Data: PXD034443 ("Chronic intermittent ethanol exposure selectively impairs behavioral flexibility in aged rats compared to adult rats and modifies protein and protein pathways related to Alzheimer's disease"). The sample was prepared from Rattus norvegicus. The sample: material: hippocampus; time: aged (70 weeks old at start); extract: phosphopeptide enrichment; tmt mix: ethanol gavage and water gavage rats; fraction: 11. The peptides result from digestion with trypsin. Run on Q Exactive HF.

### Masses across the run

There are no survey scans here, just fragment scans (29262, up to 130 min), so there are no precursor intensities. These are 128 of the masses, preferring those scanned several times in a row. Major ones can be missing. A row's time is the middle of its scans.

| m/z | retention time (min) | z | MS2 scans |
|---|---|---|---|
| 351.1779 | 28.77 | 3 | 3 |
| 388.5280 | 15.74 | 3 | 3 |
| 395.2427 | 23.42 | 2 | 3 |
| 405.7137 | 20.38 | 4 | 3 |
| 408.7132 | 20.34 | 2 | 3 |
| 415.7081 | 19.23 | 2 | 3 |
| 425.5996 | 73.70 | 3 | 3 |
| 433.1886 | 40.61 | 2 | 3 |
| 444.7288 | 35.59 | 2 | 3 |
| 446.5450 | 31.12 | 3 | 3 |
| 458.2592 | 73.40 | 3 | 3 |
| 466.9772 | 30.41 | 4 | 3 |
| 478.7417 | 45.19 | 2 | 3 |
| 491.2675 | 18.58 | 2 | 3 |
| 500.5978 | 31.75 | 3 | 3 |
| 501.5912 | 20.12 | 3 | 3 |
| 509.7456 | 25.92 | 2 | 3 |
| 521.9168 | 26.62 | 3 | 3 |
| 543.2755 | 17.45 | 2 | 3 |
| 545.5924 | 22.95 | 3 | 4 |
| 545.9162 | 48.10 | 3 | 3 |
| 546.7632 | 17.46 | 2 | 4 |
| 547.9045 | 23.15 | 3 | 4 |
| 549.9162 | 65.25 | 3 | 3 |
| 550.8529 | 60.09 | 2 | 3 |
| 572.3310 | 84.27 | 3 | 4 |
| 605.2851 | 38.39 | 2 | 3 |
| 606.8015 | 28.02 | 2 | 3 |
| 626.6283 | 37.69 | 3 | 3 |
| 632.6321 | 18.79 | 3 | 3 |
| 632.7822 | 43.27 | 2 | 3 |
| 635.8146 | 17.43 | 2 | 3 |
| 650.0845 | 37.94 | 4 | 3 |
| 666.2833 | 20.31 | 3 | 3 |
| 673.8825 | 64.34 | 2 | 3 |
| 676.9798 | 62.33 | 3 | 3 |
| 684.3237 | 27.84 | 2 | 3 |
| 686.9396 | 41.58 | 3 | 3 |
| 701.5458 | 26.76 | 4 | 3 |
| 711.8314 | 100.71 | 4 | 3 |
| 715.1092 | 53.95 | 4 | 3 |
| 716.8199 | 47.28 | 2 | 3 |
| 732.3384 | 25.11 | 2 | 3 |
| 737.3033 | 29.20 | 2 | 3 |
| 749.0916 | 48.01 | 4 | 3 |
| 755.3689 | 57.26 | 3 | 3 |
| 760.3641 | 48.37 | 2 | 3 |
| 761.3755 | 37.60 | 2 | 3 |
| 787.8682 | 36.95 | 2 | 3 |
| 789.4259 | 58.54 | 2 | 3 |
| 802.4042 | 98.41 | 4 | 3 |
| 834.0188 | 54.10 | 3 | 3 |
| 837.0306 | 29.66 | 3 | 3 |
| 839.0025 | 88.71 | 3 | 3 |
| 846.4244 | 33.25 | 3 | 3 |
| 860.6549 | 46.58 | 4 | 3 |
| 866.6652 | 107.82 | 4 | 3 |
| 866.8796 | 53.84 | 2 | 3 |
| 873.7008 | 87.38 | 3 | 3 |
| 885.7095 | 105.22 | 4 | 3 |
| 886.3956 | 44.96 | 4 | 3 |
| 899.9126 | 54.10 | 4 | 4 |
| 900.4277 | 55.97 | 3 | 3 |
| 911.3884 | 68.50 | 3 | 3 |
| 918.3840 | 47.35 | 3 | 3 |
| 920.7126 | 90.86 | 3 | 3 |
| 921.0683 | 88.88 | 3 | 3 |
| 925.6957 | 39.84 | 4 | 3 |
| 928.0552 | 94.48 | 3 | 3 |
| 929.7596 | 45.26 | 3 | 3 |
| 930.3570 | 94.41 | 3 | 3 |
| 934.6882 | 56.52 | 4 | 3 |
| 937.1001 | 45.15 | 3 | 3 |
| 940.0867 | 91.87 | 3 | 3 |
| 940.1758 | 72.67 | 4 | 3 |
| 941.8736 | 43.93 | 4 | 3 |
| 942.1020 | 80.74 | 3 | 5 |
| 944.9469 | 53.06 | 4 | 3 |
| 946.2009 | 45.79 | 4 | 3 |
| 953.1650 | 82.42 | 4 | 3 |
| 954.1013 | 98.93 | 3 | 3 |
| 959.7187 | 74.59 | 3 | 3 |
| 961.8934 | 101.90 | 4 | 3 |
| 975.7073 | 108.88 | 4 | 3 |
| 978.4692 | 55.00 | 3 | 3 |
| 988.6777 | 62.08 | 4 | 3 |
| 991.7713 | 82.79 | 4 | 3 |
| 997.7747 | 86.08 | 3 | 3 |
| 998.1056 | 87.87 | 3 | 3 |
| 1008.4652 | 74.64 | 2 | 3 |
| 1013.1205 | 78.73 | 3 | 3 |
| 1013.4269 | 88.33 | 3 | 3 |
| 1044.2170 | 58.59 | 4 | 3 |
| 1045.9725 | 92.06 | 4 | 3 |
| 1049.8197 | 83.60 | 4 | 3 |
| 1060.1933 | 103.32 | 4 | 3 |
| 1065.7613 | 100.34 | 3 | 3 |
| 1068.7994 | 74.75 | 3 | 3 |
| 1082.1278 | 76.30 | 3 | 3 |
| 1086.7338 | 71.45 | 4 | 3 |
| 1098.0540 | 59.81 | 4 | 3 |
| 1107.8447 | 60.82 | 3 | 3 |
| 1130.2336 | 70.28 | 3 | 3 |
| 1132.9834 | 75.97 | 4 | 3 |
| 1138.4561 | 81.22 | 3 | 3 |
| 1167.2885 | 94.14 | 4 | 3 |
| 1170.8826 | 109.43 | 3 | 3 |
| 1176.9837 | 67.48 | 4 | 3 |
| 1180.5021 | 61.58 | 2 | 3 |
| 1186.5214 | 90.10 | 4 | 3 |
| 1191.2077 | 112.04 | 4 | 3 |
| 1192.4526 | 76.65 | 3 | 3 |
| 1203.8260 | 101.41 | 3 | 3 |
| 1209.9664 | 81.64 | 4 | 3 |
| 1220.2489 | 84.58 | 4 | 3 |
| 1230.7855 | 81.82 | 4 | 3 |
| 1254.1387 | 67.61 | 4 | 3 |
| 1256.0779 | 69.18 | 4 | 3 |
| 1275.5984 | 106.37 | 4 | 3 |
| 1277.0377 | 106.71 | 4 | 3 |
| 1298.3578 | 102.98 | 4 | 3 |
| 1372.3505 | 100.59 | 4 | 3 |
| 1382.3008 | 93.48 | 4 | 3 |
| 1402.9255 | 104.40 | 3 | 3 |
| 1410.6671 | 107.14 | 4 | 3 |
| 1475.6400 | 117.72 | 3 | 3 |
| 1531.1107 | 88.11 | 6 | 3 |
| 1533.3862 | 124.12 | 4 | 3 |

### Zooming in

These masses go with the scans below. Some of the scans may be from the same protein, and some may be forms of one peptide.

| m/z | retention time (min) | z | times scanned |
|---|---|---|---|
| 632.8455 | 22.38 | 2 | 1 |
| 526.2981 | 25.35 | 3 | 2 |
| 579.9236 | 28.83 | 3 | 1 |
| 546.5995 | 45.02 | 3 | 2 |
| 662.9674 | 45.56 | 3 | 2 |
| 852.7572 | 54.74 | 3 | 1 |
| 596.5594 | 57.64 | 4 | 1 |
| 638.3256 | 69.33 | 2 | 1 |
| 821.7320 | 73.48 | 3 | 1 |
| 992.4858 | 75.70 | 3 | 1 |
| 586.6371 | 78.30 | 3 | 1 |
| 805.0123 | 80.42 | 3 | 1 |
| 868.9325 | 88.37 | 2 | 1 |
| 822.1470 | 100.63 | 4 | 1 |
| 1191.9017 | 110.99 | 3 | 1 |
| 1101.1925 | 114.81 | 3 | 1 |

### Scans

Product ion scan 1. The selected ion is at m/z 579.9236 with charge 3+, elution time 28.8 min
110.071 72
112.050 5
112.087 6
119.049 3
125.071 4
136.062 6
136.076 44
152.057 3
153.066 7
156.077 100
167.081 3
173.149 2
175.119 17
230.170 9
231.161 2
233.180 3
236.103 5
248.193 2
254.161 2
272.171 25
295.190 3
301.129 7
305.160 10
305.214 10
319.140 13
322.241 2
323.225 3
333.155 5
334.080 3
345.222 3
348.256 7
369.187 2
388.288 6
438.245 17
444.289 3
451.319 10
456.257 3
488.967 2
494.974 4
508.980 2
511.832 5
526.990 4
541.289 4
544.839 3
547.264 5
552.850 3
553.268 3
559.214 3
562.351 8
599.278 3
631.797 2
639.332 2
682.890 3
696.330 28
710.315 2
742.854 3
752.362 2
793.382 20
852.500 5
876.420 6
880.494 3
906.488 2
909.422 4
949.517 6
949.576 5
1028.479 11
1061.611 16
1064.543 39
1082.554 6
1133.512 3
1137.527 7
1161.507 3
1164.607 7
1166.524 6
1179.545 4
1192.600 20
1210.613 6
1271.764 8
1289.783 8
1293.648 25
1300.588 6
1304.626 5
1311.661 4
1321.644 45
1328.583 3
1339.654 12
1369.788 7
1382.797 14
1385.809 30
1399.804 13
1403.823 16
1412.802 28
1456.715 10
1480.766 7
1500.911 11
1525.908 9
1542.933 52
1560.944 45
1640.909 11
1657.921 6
Annotated peaks: 156.077 = y1 +H; 319.140 = y2 +Y; 231.161 = b1^2 +[TMTpro]-R; 295.190 = b2^2 +Q; 880.494 = b4 +QY; 710.315 = b8^2; 301.129 = y2-H2O; 559.214 = y4-NH3; 949.517 = b5-H3PO4; 1064.543 = b6-H3PO4; 1192.600 = b7-H3PO4; 1321.644 = b8-H3PO4; 742.854 = b9-H3PO4^2; 852.500 = a4; 547.264 = precursor-H3PO4^3; 110.071 = immonium H; 112.087 = immonium R-NH3; 136.076 = immonium Y; 305.214 = intact tag
Shortlist:
* [TMTpro]-RQQYS[Phospho]DQEYH	0.98
Protein: Tight junction protein 2 (Tjp2, A0ABK0LFN1)

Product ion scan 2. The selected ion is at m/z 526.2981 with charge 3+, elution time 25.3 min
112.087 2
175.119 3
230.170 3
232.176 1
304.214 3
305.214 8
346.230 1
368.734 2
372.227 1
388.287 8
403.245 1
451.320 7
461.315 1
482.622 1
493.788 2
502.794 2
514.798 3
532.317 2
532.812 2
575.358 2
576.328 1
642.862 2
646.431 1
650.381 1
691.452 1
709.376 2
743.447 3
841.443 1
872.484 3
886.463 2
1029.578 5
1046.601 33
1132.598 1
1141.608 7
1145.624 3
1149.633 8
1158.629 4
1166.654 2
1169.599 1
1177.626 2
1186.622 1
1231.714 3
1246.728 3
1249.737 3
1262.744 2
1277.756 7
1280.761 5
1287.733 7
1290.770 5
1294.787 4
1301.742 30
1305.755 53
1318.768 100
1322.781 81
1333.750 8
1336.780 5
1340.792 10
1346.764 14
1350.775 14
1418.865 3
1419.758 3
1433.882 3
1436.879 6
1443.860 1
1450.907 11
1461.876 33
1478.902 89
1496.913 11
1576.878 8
Annotated peaks: 451.320 = y1 +K[TMTpro]; 304.214 = y2^2 +R; 368.734 = y3^2 +E; 461.315 = b1 +[TMTpro]-R; 575.358 = b2 +N; 403.245 = y4-H3PO4^2; 743.447 = b4-H3PO4; 372.227 = b4-H3PO4^2; 872.484 = b5-H3PO4; 514.798 = b6-H3PO4^2; 646.431 = a3; 1576.878 = precursor; 112.087 = immonium R-NH3; 305.214 = intact tag
Shortlist:
* [TMTpro]-RNVS[Phospho]ERK[TMTpro]	0.90
Protein: Pleckstrin and Sec7 domain containing 3 (Psd3, D4A404)

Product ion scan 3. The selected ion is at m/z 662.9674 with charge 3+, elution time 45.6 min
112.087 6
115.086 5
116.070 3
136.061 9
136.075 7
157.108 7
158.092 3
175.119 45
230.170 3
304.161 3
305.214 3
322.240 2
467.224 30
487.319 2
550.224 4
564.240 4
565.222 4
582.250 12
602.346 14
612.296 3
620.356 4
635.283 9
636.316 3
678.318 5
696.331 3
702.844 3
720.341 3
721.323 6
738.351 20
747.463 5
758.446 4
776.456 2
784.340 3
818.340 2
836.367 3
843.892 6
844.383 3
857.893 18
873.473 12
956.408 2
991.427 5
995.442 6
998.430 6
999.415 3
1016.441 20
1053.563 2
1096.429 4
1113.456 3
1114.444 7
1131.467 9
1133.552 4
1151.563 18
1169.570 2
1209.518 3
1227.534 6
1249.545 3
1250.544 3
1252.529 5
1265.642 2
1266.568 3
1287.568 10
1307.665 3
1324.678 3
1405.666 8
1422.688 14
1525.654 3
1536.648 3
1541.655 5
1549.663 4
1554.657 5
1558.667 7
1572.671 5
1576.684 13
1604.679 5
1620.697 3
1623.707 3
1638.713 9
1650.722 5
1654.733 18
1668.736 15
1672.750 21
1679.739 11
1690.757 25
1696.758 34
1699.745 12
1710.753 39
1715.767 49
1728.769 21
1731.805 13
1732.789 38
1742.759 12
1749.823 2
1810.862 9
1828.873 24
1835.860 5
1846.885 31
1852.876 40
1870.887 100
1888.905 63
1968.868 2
Annotated peaks: 175.119 = y1 +R; 304.161 = y2 +E; 467.224 = y3 +Y; 582.250 = y4 +D; 738.351 = y5 +R; 1016.441 = y7 +YD; 1131.467 = y8 +D; 1287.568 = y9 +R; 1249.545 = b7; 157.108 = y1-H2O; 158.092 = y1-NH3; 564.240 = y4-H2O; 565.222 = y4-NH3; 720.341 = y5-H2O; 721.323 = y5-NH3; 998.430 = y7-H2O; 999.415 = y7-NH3; 1113.456 = y8-H2O; 1114.444 = y8-NH3; 635.283 = y9-H2O^2; 487.319 = b2-H3PO4; 602.346 = b3-H3PO4; 758.446 = b4-H3PO4; 873.473 = b5-H3PO4; 1151.563 = b7-H3PO4; 1307.665 = b8-H3PO4; 1422.688 = b9-H3PO4; 550.224 = internal DRDY; 112.087 = immonium R-NH3; 136.075 = immonium Y; 305.214 = intact tag; 1250.544 = b7 isotope
Shortlist:
* [TMTpro]-S[Phospho]IDRDYDRDYER	0.99
Protein: Tight junction protein 2 (Tjp2, A0ABK0LFN1)

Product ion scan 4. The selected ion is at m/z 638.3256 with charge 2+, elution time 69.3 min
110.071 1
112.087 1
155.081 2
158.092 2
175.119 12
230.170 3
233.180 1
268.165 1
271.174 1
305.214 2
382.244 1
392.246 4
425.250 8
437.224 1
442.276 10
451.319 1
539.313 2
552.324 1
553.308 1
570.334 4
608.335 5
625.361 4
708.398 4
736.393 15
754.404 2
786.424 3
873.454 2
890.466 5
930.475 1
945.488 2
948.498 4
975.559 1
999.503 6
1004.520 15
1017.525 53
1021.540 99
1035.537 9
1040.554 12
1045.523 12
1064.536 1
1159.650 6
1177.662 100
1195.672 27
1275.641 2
Annotated peaks: 175.119 = y1 +R; 442.276 = y4 +PGL; 570.334 = y5 +Q; 392.246 = b1 +[TMTpro]-S; 539.313 = b2 +F; 158.092 = y1-NH3; 271.174 = y2-NH3; 425.250 = y4-NH3; 553.308 = y5-NH3; 786.424 = y7-H3PO4; 608.335 = b3-H3PO4; 736.393 = b4-H3PO4; 890.466 = b6-H3PO4; 1275.641 = precursor; 112.087 = immonium R-NH3; 305.214 = intact tag
Shortlist:
* [TMTpro]-SFS[Phospho]QPGLR	0.99
Protein: TBC1 domain family member 1 (Tbc1d1, A0A8I5ZMX5)

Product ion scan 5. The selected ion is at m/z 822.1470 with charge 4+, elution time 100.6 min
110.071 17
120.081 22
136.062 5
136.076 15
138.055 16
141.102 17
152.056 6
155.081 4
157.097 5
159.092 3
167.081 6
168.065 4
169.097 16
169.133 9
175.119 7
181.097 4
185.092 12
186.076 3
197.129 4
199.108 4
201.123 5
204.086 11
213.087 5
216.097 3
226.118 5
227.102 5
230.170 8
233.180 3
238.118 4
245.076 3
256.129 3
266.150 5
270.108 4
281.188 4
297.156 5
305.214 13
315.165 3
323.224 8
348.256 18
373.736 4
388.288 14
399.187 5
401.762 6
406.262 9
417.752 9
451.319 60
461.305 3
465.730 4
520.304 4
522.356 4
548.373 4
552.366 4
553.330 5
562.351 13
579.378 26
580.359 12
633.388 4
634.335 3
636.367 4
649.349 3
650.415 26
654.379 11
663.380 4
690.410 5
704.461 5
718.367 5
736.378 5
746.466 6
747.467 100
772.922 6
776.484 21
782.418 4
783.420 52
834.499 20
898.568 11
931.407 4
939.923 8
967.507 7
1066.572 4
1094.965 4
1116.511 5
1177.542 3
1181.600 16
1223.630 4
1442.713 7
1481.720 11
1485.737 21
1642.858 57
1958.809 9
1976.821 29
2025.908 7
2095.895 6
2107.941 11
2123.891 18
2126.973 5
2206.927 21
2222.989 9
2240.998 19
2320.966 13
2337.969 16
Annotated peaks: 451.319 = y1 +K[TMTpro]; 579.378 = y2 +Q; 650.415 = y3 +A; 747.467 = y4 +P; 834.499 = y5 +S; 417.752 = y5^2; 406.262 = b1 +[TMTpro]-T; 553.330 = b2 +F; 654.379 = b3 +T; 783.420 = b4 +E; 967.507 = b6 +PS; 1066.572 = b7 +V; 1181.600 = b8 +D; 1442.713 = b10 +FN; 931.407 = b13^2 +HS[Phospho]D; 1976.821 = b14 +D; 2123.891 = b15 +F; 562.351 = y2-NH3; 633.388 = y3-NH3; 636.367 = b3-H2O; 1958.809 = b14-H2O; 939.923 = b14-H3PO4^2; 2025.908 = b15-H3PO4; 2126.973 = b16-H3PO4; 2206.927 = b16-H2O; 2240.998 = b17-H3PO4; 2320.966 = b17-H2O; 1177.542 = b18-H3PO4^2; 2095.895 = a15; 141.102 = internal PA-CO; 157.097 = internal PS-CO; 167.081 = internal PS-H2O; 169.097 = internal PA; 185.092 = internal PS; 199.108 = internal EP-CO; 201.123 = internal IS; 216.097 = internal TN; 227.102 = internal EP; 238.118 = internal SPA-H2O; 256.129 = internal SPA; 297.156 = internal PAQ; 315.165 = internal NIS; 399.187 = internal PSVD; 110.071 = immonium H; 120.081 = immonium F; 305.214 = intact tag
Shortlist:
* [TMTpro]-TFTEPSVDFNHS[Phospho]DDFTNISPAQK[TMTpro]	0.99
Protein: RPTOR independent companion of MTOR, complex 2 (Rictor, A0A8I5ZNG4)

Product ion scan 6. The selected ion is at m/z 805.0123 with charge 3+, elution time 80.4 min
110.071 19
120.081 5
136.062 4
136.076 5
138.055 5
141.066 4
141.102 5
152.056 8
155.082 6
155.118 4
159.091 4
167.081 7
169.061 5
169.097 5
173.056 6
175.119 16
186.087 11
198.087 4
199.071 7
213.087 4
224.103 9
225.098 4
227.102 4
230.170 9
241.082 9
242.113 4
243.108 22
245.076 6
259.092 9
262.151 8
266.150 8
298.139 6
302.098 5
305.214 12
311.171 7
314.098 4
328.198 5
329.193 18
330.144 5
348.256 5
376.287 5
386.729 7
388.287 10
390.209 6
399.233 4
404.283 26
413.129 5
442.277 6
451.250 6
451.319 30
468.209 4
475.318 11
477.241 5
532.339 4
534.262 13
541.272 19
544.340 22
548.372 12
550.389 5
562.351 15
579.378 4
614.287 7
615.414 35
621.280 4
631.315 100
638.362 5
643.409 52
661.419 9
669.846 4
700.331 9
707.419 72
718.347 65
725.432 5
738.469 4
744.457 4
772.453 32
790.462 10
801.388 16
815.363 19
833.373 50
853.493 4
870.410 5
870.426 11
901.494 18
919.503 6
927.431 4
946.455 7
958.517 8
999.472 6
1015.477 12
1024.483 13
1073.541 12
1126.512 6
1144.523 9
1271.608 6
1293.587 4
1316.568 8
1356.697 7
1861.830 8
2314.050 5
Annotated peaks: 175.119 = y1 +R; 262.151 = y2 +S; 390.209 = y3 +Q; 477.241 = y4 +S; 534.262 = y5 +G; 631.315 = y6 +P; 718.347 = y7 +S; 833.373 = y8 +D; 946.455 = y9 +L; 404.283 = b1 +[TMTpro]-V; 475.318 = b2 +A; 870.426 = b5 +S[Phospho]VE; 999.472 = b6 +E; 614.287 = y6-NH3; 700.331 = y7-H2O; 815.363 = y8-H2O; 1015.477 = y10-H3PO4; 1144.523 = y11-H3PO4; 1316.568 = y13-H3PO4; 544.340 = b3-H3PO4; 643.409 = b4-H3PO4; 772.453 = b5-H3PO4; 901.494 = b6-H3PO4; 958.517 = b7-H3PO4; 1073.541 = b8-H3PO4; 376.287 = a1; 155.082 = internal PG; 173.056 = internal GD; 224.103 = internal SPG-H2O; 241.082 = internal EE-H2O; 242.113 = internal SPG; 245.076 = internal DE; 259.092 = internal EE; 302.098 = internal EGD; 305.214 = intact tag
Shortlist:
* [TMTpro]-VAS[Phospho]VEEGDES[Phospho]LDSPGSQSR	0.99
Protein: Phosphoinositide phospholipase C (Plch2, A0A8I6GLE1)

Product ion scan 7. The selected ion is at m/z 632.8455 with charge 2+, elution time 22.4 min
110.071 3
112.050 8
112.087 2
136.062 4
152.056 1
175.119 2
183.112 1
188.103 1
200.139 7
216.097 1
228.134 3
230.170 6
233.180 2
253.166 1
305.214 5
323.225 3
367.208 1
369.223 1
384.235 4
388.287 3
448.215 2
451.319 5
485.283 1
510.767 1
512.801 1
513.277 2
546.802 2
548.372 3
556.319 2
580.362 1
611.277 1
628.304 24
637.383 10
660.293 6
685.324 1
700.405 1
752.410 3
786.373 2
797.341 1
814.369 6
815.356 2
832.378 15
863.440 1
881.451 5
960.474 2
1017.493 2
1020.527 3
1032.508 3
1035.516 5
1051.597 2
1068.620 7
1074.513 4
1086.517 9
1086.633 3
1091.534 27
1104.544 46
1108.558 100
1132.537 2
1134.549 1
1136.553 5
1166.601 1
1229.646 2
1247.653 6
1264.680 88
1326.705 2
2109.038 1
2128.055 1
Annotated peaks: 451.319 = y1 +K[TMTpro]; 580.362 = y2 +E; 637.383 = y3 +G; 752.410 = y4 +D; 881.451 = y5 +E; 228.134 = b2 +NL; 384.235 = b3 +R; 513.277 = b4 +E; 628.304 = b5 +D; 685.324 = b6 +G; 814.369 = b7 +E; 863.440 = y5-H2O; 1020.527 = y6-NH3; 510.767 = y6-NH3^2; 367.208 = b3-NH3; 611.277 = b5-NH3; 797.341 = b7-NH3; 200.139 = a2; 485.283 = a4; 786.373 = a7; 1264.680 = precursor; 112.087 = immonium R-NH3; 305.214 = intact tag
Shortlist:
* NLREDGEK[TMTpro]	0.99
Protein: Guanine nucleotide-binding protein G(i) subunit alpha-2 (Gnai2, P04897) (or a close relative)

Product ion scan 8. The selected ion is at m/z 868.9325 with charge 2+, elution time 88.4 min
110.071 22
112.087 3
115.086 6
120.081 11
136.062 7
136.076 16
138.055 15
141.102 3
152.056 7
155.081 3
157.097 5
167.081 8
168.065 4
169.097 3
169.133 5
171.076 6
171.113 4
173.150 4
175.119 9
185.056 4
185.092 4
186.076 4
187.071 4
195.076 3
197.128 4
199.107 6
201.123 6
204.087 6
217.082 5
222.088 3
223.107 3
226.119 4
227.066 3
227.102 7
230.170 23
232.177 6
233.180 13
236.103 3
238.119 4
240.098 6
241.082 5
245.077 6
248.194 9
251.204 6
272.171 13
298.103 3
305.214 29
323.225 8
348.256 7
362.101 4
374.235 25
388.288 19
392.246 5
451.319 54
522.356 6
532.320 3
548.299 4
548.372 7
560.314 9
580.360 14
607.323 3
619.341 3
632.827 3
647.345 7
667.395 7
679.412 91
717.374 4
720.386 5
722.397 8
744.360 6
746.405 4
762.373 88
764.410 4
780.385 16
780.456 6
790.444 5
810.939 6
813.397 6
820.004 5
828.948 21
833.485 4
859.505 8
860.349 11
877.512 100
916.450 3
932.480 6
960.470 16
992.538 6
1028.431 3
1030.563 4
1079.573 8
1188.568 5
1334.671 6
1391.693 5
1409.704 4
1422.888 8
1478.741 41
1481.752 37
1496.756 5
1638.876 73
Annotated peaks: 451.319 = y1 +K[TMTpro]; 679.412 = y3 +PM; 780.456 = y4 +T; 877.512 = y5 +P; 992.538 = y6 +D; 1079.573 = y7 +S; 860.349 = b4; 859.505 = y5-H2O; 560.314 = b2-H3PO4; 647.345 = b3-H3PO4; 762.373 = b4-H3PO4; 960.470 = b6-H3PO4; 1188.568 = b8-H3PO4; 305.214 = intact tag
Shortlist:
* [TMTpro]-S[Phospho]WSDPTPMK[TMTpro]	0.75
* [TMTpro]-SWS[Phospho]DPTPMK[TMTpro]	0.25
Localization is not certain.
Protein: NMDA receptor synaptonuclear signaling and neuronal migration factor (Nsmf, Q9EPI6)

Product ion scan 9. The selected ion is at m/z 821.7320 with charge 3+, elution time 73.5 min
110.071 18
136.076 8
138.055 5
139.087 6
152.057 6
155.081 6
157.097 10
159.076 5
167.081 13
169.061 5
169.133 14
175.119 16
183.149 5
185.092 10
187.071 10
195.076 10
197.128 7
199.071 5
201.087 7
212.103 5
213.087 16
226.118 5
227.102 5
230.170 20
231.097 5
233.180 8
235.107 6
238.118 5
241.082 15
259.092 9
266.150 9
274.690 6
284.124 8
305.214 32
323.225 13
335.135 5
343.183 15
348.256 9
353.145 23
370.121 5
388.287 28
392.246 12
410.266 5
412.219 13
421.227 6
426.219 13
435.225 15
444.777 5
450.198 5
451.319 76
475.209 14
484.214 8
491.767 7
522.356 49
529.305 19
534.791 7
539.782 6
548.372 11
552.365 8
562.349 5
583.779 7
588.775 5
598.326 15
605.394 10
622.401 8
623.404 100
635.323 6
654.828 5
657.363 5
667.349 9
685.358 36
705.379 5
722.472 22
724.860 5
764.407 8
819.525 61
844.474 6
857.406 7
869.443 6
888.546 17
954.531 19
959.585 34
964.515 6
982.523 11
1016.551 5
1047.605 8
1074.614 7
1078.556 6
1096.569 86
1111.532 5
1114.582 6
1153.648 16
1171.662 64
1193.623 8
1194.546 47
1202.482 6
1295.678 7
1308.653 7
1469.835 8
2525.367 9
Annotated peaks: 451.319 = y1 +K[TMTpro]; 522.356 = y2 +A; 623.404 = y3 +T; 722.472 = y4 +V; 819.525 = y5 +P; 410.266 = y5^2; 635.323 = y9^2; 392.246 = b1 +[TMTpro]-S; 529.305 = b2 +H; 484.214 = b6^2; 1194.546 = b8 +LN; 605.394 = y3-H2O; 888.546 = y6-H3PO4; 444.777 = y6-H3PO4^2; 959.585 = y7-H3PO4; 1074.614 = y8-H3PO4; 1171.662 = y9-H3PO4; 598.326 = b3-H2O; 685.358 = b4-H3PO4; 343.183 = b4-H3PO4^2; 869.443 = b6-H3PO4; 435.225 = b6-H3PO4^2; 475.209 = b6-H2O^2; 982.523 = b7-H3PO4; 491.767 = b7-H3PO4^2; 1096.569 = b8-H3PO4; 588.775 = b8-H2O^2; 1193.623 = b9-H3PO4; 1308.653 = b10-H3PO4; 654.828 = b10-H3PO4^2; 157.097 = internal PS-CO; 159.076 = internal DA-CO; 167.081 = internal PS-H2O; 169.133 = internal PV-CO; 185.092 = internal PS; 187.071 = internal DA; 197.128 = internal PV; 212.103 = internal NP; 213.087 = internal PD; 284.124 = internal PDA; 412.219 = internal PSLN; 110.071 = immonium H; 305.214 = intact tag
Shortlist:
* [TMTpro]-SHSS[Phospho]PSLNPDAS[Phospho]PVTAK[TMTpro]	0.50
* [TMTpro]-SHS[Phospho]SPSLNPDAS[Phospho]PVTAK[TMTpro]	0.50
Localization is not certain.
Protein: Pleckstrin and Sec7 domain containing 3 (Psd3, D4A404)

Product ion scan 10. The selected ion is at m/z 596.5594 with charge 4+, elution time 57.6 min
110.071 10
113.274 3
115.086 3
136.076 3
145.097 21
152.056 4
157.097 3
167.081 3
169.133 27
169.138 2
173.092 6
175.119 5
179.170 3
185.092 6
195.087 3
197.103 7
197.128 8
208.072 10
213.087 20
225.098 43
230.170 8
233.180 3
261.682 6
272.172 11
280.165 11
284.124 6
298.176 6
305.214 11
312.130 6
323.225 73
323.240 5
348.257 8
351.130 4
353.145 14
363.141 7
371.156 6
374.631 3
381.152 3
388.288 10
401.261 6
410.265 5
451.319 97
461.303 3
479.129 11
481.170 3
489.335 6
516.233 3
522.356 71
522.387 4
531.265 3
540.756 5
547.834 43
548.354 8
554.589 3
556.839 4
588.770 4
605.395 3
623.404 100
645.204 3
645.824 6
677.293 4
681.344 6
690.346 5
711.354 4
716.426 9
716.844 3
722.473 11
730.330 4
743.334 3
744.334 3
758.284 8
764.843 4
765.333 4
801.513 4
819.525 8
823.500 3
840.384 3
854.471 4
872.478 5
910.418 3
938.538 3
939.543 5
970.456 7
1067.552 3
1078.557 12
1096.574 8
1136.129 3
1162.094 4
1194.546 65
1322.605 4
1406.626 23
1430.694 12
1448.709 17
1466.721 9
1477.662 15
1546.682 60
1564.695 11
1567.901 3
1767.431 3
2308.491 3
Annotated peaks: 451.319 = y1 +K[TMTpro]; 522.356 = y2 +A; 261.682 = y2^2; 623.404 = y3 +T; 722.473 = y4 +V; 819.525 = y5 +P; 410.265 = y5^2; 540.756 = b7^2; 1194.546 = b8 +N; 1406.626 = b10 +PD; 1477.662 = b11 +A; 1564.695 = b12 +S; 605.395 = y3-H2O; 801.513 = y5-H2O; 401.261 = y5-H2O^2; 1096.574 = b8-H3PO4; 588.770 = b8-H2O^2; 690.346 = b11-H3PO4^2; 730.330 = b11-H2O^2; 1466.721 = b12-H3PO4; 1546.682 = b12-H2O; 145.097 = internal TA-CO; 157.097 = internal PS-CO; 167.081 = internal PS-H2O; 169.133 = internal PV-CO; 173.092 = internal TA; 185.092 = internal PS; 197.103 = internal HS-CO; 197.128 = internal PV; 213.087 = internal PD; 225.098 = internal HS; 280.165 = internal PSL-H2O; 284.124 = internal PDA; 298.176 = internal PSL; 371.156 = internal PDAS; 110.071 = immonium H; 305.214 = intact tag
Shortlist:
* [TMTpro]-SHSS[Phospho]PSLNPDASPVTAK[TMTpro]	0.70
* [TMTpro]-SHS[Phospho]SPSLNPDASPVTAK[TMTpro]	0.15
* [TMTpro]-SHSSPS[Phospho]LNPDASPVTAK[TMTpro]	0.05
Localization is not certain.
Protein: Pleckstrin and Sec7 domain containing 3 (Psd3, D4A404)

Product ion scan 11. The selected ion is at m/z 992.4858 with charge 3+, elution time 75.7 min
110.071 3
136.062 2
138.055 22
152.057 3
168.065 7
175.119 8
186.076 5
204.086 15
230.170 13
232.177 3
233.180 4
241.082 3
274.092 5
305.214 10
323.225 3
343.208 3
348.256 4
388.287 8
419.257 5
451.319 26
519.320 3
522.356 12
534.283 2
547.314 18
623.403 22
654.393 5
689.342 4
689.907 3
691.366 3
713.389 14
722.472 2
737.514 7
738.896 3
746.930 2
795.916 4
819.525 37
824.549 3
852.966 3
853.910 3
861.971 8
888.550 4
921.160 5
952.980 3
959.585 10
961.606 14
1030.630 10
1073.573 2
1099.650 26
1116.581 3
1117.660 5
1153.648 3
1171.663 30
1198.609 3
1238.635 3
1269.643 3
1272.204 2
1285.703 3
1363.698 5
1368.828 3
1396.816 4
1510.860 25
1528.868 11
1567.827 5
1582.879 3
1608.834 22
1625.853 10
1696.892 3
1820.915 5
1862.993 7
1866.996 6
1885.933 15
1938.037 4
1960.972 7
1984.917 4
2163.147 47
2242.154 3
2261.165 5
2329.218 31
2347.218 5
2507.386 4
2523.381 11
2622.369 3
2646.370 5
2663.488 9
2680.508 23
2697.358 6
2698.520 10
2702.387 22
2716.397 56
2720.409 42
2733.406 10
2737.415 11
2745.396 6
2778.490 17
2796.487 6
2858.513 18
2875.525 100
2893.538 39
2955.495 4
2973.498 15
Annotated peaks: 451.319 = y1 +K[TMTpro]; 522.356 = y2 +A; 623.403 = y3 +T; 722.472 = y4 +V; 819.525 = y5 +P; 1269.643 = y9; 737.514 = b1 +[TMTpro]-K[TMTpro]; 824.549 = b2 +S; 961.606 = b3 +H; 853.910 = b9^2; 888.550 = y6-H3PO4; 959.585 = y7-H3PO4; 1171.663 = y9-H3PO4; 1285.703 = y10-H3PO4; 1030.630 = b4-H2O; 1117.660 = b5-H3PO4; 1198.609 = b5-NH3; 1608.834 = b9-H3PO4; 1820.915 = b11-H3PO4; 110.071 = immonium H; 305.214 = intact tag
Shortlist:
* [TMTpro]-K[TMTpro]SHSS[Phospho]PS[Phospho]LNPDAS[Phospho]PVTAK[TMTpro]	0.40
* [TMTpro]-K[TMTpro]SHS[Phospho]SPS[Phospho]LNPDAS[Phospho]PVTAK[TMTpro]	0.35
* [TMTpro]-K[TMTpro]SHS[Phospho]S[Phospho]PSLNPDAS[Phospho]PVTAK[TMTpro]	0.20
Localization is not certain.
Protein: Pleckstrin and Sec7 domain containing 3 (Psd3, D4A404)

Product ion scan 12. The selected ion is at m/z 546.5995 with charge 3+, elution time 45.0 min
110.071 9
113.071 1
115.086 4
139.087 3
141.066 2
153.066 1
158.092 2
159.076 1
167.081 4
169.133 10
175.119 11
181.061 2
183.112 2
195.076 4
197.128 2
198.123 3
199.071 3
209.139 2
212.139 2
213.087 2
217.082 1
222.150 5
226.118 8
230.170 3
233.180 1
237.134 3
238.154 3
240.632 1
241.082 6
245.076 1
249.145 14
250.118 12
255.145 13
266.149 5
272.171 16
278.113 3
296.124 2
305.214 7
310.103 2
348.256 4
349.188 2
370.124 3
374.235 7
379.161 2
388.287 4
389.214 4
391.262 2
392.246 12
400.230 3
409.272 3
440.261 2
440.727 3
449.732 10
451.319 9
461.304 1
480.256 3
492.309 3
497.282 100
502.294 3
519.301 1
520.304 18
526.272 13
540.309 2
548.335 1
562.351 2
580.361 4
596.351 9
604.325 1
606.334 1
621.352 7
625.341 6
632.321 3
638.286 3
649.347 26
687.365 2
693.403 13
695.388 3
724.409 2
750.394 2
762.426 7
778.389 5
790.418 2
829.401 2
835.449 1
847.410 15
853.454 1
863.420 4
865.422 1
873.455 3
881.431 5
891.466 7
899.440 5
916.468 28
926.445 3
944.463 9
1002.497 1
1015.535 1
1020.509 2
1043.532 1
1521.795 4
Annotated peaks: 175.119 = y1 +R; 272.171 = y2 +P; 400.230 = y3 +Q; 497.282 = y4 +P; 249.145 = y4^2; 596.351 = y5 +V; 693.403 = y6 +P; 392.246 = b1 +[TMTpro]-S; 520.304 = b2 +Q; 649.347 = b3 +E; 778.389 = b4 +E; 158.092 = y1-NH3; 255.145 = y2-NH3; 480.256 = y4-NH3; 240.632 = y4-NH3^2; 762.426 = y7-H3PO4; 891.466 = y8-H3PO4; 1020.509 = y9-H3PO4; 502.294 = b2-H2O; 632.321 = b3-NH3; 847.410 = b5-H3PO4; 944.463 = b6-H3PO4; 1043.532 = b7-H3PO4; 492.309 = a2; 621.352 = a3; 750.394 = a4; 169.133 = internal PV-CO; 197.128 = internal PV; 198.123 = internal PQ-CO; 226.118 = internal PQ; 305.214 = intact tag
Shortlist:
* [TMTpro]-SQEES[Phospho]PVPQPR	0.99
Protein: Tight junction protein 2 (Tjp2, A0ABK0LFN1)

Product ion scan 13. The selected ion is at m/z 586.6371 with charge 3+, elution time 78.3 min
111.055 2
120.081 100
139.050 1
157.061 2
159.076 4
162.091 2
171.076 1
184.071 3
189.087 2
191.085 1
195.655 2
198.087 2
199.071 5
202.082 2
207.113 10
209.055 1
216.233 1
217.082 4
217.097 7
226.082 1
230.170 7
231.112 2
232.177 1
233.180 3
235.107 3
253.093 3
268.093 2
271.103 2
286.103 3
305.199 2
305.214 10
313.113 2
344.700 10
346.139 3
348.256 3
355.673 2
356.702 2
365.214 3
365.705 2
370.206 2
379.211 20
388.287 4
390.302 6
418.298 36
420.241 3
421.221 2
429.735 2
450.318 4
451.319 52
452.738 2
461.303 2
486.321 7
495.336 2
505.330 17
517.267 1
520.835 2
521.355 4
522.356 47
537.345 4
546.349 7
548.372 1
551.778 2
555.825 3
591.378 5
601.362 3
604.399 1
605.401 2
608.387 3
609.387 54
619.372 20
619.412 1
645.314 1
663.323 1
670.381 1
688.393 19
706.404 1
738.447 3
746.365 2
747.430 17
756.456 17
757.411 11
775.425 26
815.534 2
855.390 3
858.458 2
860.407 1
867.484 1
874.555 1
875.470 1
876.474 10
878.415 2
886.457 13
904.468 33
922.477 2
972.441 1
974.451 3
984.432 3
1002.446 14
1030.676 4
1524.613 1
Annotated peaks: 451.319 = y1 +K[TMTpro]; 522.356 = y2 +A; 609.387 = y3 +S; 305.199 = y3^2; 756.456 = y4 +F; 418.298 = b1 +[TMTpro]-I; 505.330 = b2 +S; 619.372 = b3 +N; 1002.446 = b6 +S[Phospho]SE; 738.447 = y4-H2O; 867.484 = y5-H2O; 601.362 = b3-H2O; 688.393 = b4-H3PO4; 775.425 = b5-H3PO4; 855.390 = b5-H2O; 904.468 = b6-H3PO4; 984.432 = b6-H2O; 390.302 = a1; 591.378 = a3; 974.451 = a6; 159.076 = internal SA; 184.071 = internal SN-H2O; 189.087 = internal SE-CO; 199.071 = internal SE-H2O; 202.082 = internal SN; 207.113 = internal FS-CO; 217.082 = internal SE; 217.097 = internal FS-H2O; 235.107 = internal FS; 120.081 = immonium F; 305.214 = intact tag
Shortlist:
* [TMTpro]-ISNS[Phospho]SEFSAK[TMTpro]	0.70
* [TMTpro]-ISNSS[Phospho]EFSAK[TMTpro]	0.30
Localization is not certain.
Protein: Pleckstrin and Sec7 domain containing 3 (Psd3, D4A404)

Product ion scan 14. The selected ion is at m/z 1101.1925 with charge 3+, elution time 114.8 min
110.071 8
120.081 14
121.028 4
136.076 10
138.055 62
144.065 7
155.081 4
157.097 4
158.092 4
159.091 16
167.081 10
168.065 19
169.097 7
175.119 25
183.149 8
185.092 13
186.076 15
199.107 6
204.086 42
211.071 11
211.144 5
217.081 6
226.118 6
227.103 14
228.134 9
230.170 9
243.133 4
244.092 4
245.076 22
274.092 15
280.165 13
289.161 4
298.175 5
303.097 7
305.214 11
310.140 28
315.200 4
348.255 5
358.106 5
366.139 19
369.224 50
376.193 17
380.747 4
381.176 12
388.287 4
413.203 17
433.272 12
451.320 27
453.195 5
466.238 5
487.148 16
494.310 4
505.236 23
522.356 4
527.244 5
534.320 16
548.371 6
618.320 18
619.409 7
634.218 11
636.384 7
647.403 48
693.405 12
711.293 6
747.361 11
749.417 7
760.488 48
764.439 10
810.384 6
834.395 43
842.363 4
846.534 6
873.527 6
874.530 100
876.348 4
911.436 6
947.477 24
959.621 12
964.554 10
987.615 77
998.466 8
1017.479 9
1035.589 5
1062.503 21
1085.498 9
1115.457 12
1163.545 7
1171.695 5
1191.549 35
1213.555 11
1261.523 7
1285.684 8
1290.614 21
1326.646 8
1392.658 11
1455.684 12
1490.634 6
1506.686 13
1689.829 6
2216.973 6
Annotated peaks: 175.119 = y1 +R; 289.161 = y2 +N; 376.193 = y3 +S; 505.236 = y4 +E; 618.320 = y5 +I; 747.361 = y6 +E; 834.395 = y7 +S; 947.477 = y8 +I; 1062.503 = y9 +D; 1191.549 = y10 +E; 1290.614 = y11 +V; 1506.686 = y13 +SE; 433.272 = b1 +[TMTpro]-Q; 534.320 = b2 +T; 647.403 = b3 +L; 760.488 = b4 +I; 874.530 = b5 +N; 987.615 = b6 +I; 1171.695 = b8 +PS; 158.092 = y1-NH3; 2216.973 = y20-H3PO4; 619.409 = a3; 846.534 = a5; 959.621 = a6; 157.097 = internal PS-CO; 167.081 = internal PS-H2O; 183.149 = internal IP-CO; 185.092 = internal PS; 211.144 = internal IP; 217.081 = internal SE; 228.134 = internal IN; 243.133 = internal EI; 245.076 = internal ED; 280.165 = internal IPS-H2O; 298.175 = internal IPS; 527.244 = internal PSLND; 305.214 = intact tag
Shortlist:
* [TMTpro]-QTLINIPSLNDS[Phospho]DSEVEDISEIESNR	0.90
* [TMTpro]-QTLINIPS[Phospho]LNDSDSEVEDISEIESNR	0.05
Localization is not certain.
Protein: Tight junction protein 2 (Tjp2, A0ABK0LFN1)

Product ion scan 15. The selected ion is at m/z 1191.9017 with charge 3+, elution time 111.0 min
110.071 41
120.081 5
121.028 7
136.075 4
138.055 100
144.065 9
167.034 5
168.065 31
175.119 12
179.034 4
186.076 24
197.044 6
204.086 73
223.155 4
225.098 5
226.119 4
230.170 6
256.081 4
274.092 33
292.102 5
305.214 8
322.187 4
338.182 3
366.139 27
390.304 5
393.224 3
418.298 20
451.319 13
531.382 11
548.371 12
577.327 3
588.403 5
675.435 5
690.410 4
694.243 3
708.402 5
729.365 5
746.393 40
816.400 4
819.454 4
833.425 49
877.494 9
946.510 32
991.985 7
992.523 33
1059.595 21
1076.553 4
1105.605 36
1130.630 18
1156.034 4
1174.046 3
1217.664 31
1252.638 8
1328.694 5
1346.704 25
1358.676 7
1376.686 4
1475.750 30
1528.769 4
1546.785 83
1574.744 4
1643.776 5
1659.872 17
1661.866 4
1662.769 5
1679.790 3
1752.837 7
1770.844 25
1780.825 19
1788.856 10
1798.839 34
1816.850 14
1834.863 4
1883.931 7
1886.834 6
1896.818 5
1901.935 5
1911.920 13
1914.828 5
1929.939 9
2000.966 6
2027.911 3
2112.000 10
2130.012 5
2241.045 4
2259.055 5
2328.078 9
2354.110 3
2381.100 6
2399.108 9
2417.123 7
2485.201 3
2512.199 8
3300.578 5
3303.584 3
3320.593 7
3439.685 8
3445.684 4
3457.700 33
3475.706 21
Annotated peaks: 175.119 = y1 +R; 322.187 = y2 +F; 393.224 = y3 +A; 746.393 = y6 +PQQ; 833.425 = y7 +S; 946.510 = y8 +L; 1059.595 = y9 +L; 1130.630 = y10 +A; 1217.664 = y11 +S; 1346.704 = y12 +E; 1475.750 = y13 +E; 1546.785 = y14 +A; 1659.872 = y15 +I; 418.298 = b1 +[TMTpro]-L; 531.382 = b2 +L; 588.403 = b3 +G; 675.435 = b4 +S; 877.494 = b6 +SD; 992.523 = b7 +D; 1105.605 = b8 +L; 1914.828 = b15; 2027.911 = b16 +I; 729.365 = y6-NH3; 816.400 = y7-NH3; 1328.694 = y12-H2O; 1528.769 = y14-H2O; 1376.686 = b11-H3PO4; 1679.790 = b14-H3PO4; 1816.850 = b15-H3PO4; 1896.818 = b15-H2O; 1929.939 = b16-H3PO4; 2000.966 = b17-H3PO4; 2130.012 = b18-H3PO4; 2259.055 = b19-H3PO4; 2417.123 = b21-H3PO4; 390.304 = a1; 1886.834 = a15; 225.098 = internal SH; 226.119 = internal PQ; 338.182 = internal SHI; 110.071 = immonium H; 120.081 = immonium F; 305.214 = intact tag
Shortlist:
* [TMTpro]-LLGSSDDLSS[Phospho]DSESHIAEESALLSPQQAFR	0.50
* [TMTpro]-LLGSSDDLSSDS[Phospho]ESHIAEESALLSPQQAFR	0.25
* [TMTpro]-LLGSSDDLS[Phospho]SDSESHIAEESALLSPQQAFR	0.20
Localization is not certain.
Protein: TBC1 domain family member 1 (Tbc1d1, A0A8I5ZMX5)

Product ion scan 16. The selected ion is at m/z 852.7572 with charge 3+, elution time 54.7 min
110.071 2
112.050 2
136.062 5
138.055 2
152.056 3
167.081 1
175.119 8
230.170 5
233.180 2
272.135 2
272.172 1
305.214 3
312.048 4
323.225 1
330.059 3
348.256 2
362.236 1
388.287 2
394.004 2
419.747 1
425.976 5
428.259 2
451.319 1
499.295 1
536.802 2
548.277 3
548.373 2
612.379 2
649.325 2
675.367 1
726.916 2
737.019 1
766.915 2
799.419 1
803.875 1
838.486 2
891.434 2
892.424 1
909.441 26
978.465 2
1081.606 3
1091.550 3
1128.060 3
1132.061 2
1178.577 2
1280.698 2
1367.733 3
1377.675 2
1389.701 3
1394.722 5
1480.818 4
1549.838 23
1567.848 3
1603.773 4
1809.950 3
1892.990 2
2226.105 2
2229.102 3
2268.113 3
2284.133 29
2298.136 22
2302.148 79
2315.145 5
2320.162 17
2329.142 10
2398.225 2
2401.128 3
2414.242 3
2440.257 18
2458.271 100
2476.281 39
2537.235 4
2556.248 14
Annotated peaks: 175.119 = y1 +R; 548.277 = y5; 649.325 = y6 +T; 909.441 = y8 +PY; 362.236 = b1 +[TMTpro]-G; 499.295 = b2 +H; 612.379 = b3 +L; 428.259 = b5^2 +SR; 1081.606 = b7 +PE; 1280.698 = b9 +AQ; 1367.733 = b10 +S; 1480.818 = b11 +L; 2268.113 = b18; 272.135 = y2-NH3; 891.434 = y8-H2O; 978.465 = y9-H3PO4; 1091.550 = y10-H3PO4; 1178.577 = y11-H3PO4; 1377.675 = y13-H3PO4; 1603.773 = y15-H3PO4; 838.486 = b5-NH3; 419.747 = b5-NH3^2; 675.367 = b10-H2O^2; 1549.838 = b12-H3PO4; 1809.950 = b14-H3PO4; 2556.248 = precursor; 110.071 = immonium H; 305.214 = intact tag
Shortlist:
* [TMTpro]-GHLSRPEAQSLS[Phospho]PYTTSANR	0.99
Protein: Metastasis-associated gene family, member 2 (Mta2, B2GV01)

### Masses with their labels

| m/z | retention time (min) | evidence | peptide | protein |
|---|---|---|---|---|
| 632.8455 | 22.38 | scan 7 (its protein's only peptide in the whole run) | NLREDGEK[TMTpro] | Gnai2 (or a close relative) (rests on one peptide) |
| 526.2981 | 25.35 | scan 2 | [TMTpro]-RNVS[Phospho]ERK[TMTpro] | Psd3 |
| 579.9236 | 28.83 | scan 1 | [TMTpro]-RQQYS[Phospho]DQEYH | Tjp2 |
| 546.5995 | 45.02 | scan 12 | [TMTpro]-SQEES[Phospho]PVPQPR | Tjp2 |
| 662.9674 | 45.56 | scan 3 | [TMTpro]-S[Phospho]IDRDYDRDYER | Tjp2 |
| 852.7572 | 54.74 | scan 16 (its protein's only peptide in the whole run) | [TMTpro]-GHLSRPEAQSLS[Phospho]PYTTSANR | Mta2 (rests on one peptide) |
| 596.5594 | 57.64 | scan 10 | [TMTpro]-SHSS[Phospho]PSLNPDASPVTAK[TMTpro] (site uncertain) | Psd3 |
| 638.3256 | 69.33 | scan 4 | [TMTpro]-SFS[Phospho]QPGLR | Tbc1d1 |
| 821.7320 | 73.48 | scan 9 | [TMTpro]-SHSS[Phospho]PSLNPDAS[Phospho]PVTAK[TMTpro] (site uncertain) | Psd3 |
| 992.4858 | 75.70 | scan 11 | [TMTpro]-K[TMTpro]SHSS[Phospho]PS[Phospho]LNPDAS[Phospho]PVTAK[TMTpro] (site uncertain) | Psd3 |
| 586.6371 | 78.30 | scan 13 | [TMTpro]-ISNS[Phospho]SEFSAK[TMTpro] (site uncertain) | Psd3 |
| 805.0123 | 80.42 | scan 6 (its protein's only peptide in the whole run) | [TMTpro]-VAS[Phospho]VEEGDES[Phospho]LDSPGSQSR | Plch2 (rests on one peptide) |
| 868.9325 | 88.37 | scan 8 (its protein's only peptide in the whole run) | [TMTpro]-S[Phospho]WSDPTPMK[TMTpro] (site uncertain) | Nsmf (rests on one peptide) |
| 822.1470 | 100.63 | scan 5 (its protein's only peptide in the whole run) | [TMTpro]-TFTEPSVDFNHS[Phospho]DDFTNISPAQK[TMTpro] | Rictor (rests on one peptide) |
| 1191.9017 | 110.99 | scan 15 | [TMTpro]-LLGSSDDLSS[Phospho]DSESHIAEESALLSPQQAFR (site uncertain) | Tbc1d1 |
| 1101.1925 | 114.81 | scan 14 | [TMTpro]-QTLINIPSLNDS[Phospho]DSEVEDISEIESNR (site uncertain) | Tjp2 |

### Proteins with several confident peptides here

- Scans 1, 3, 12 and 14: 4 peptides of Tight junction protein 2 (Tjp2, A0ABK0LFN1). These scans cover residues 281-292, 435-460, 468-477 and 527-537 of its 1234 residues.
- Scans 2, 9, 10, 11 and 13: 4 peptides of Pleckstrin and Sec7 domain containing 3 (Psd3, D4A404). These scans cover residues 41-50, 336-353 and 356-362 of its 376 residues.
- Scans 4 and 15: 2 peptides of TBC1 domain family member 1 (Tbc1d1, A0A8I5ZMX5). These scans cover residues 229-236 and 556-585 of its 1257 residues.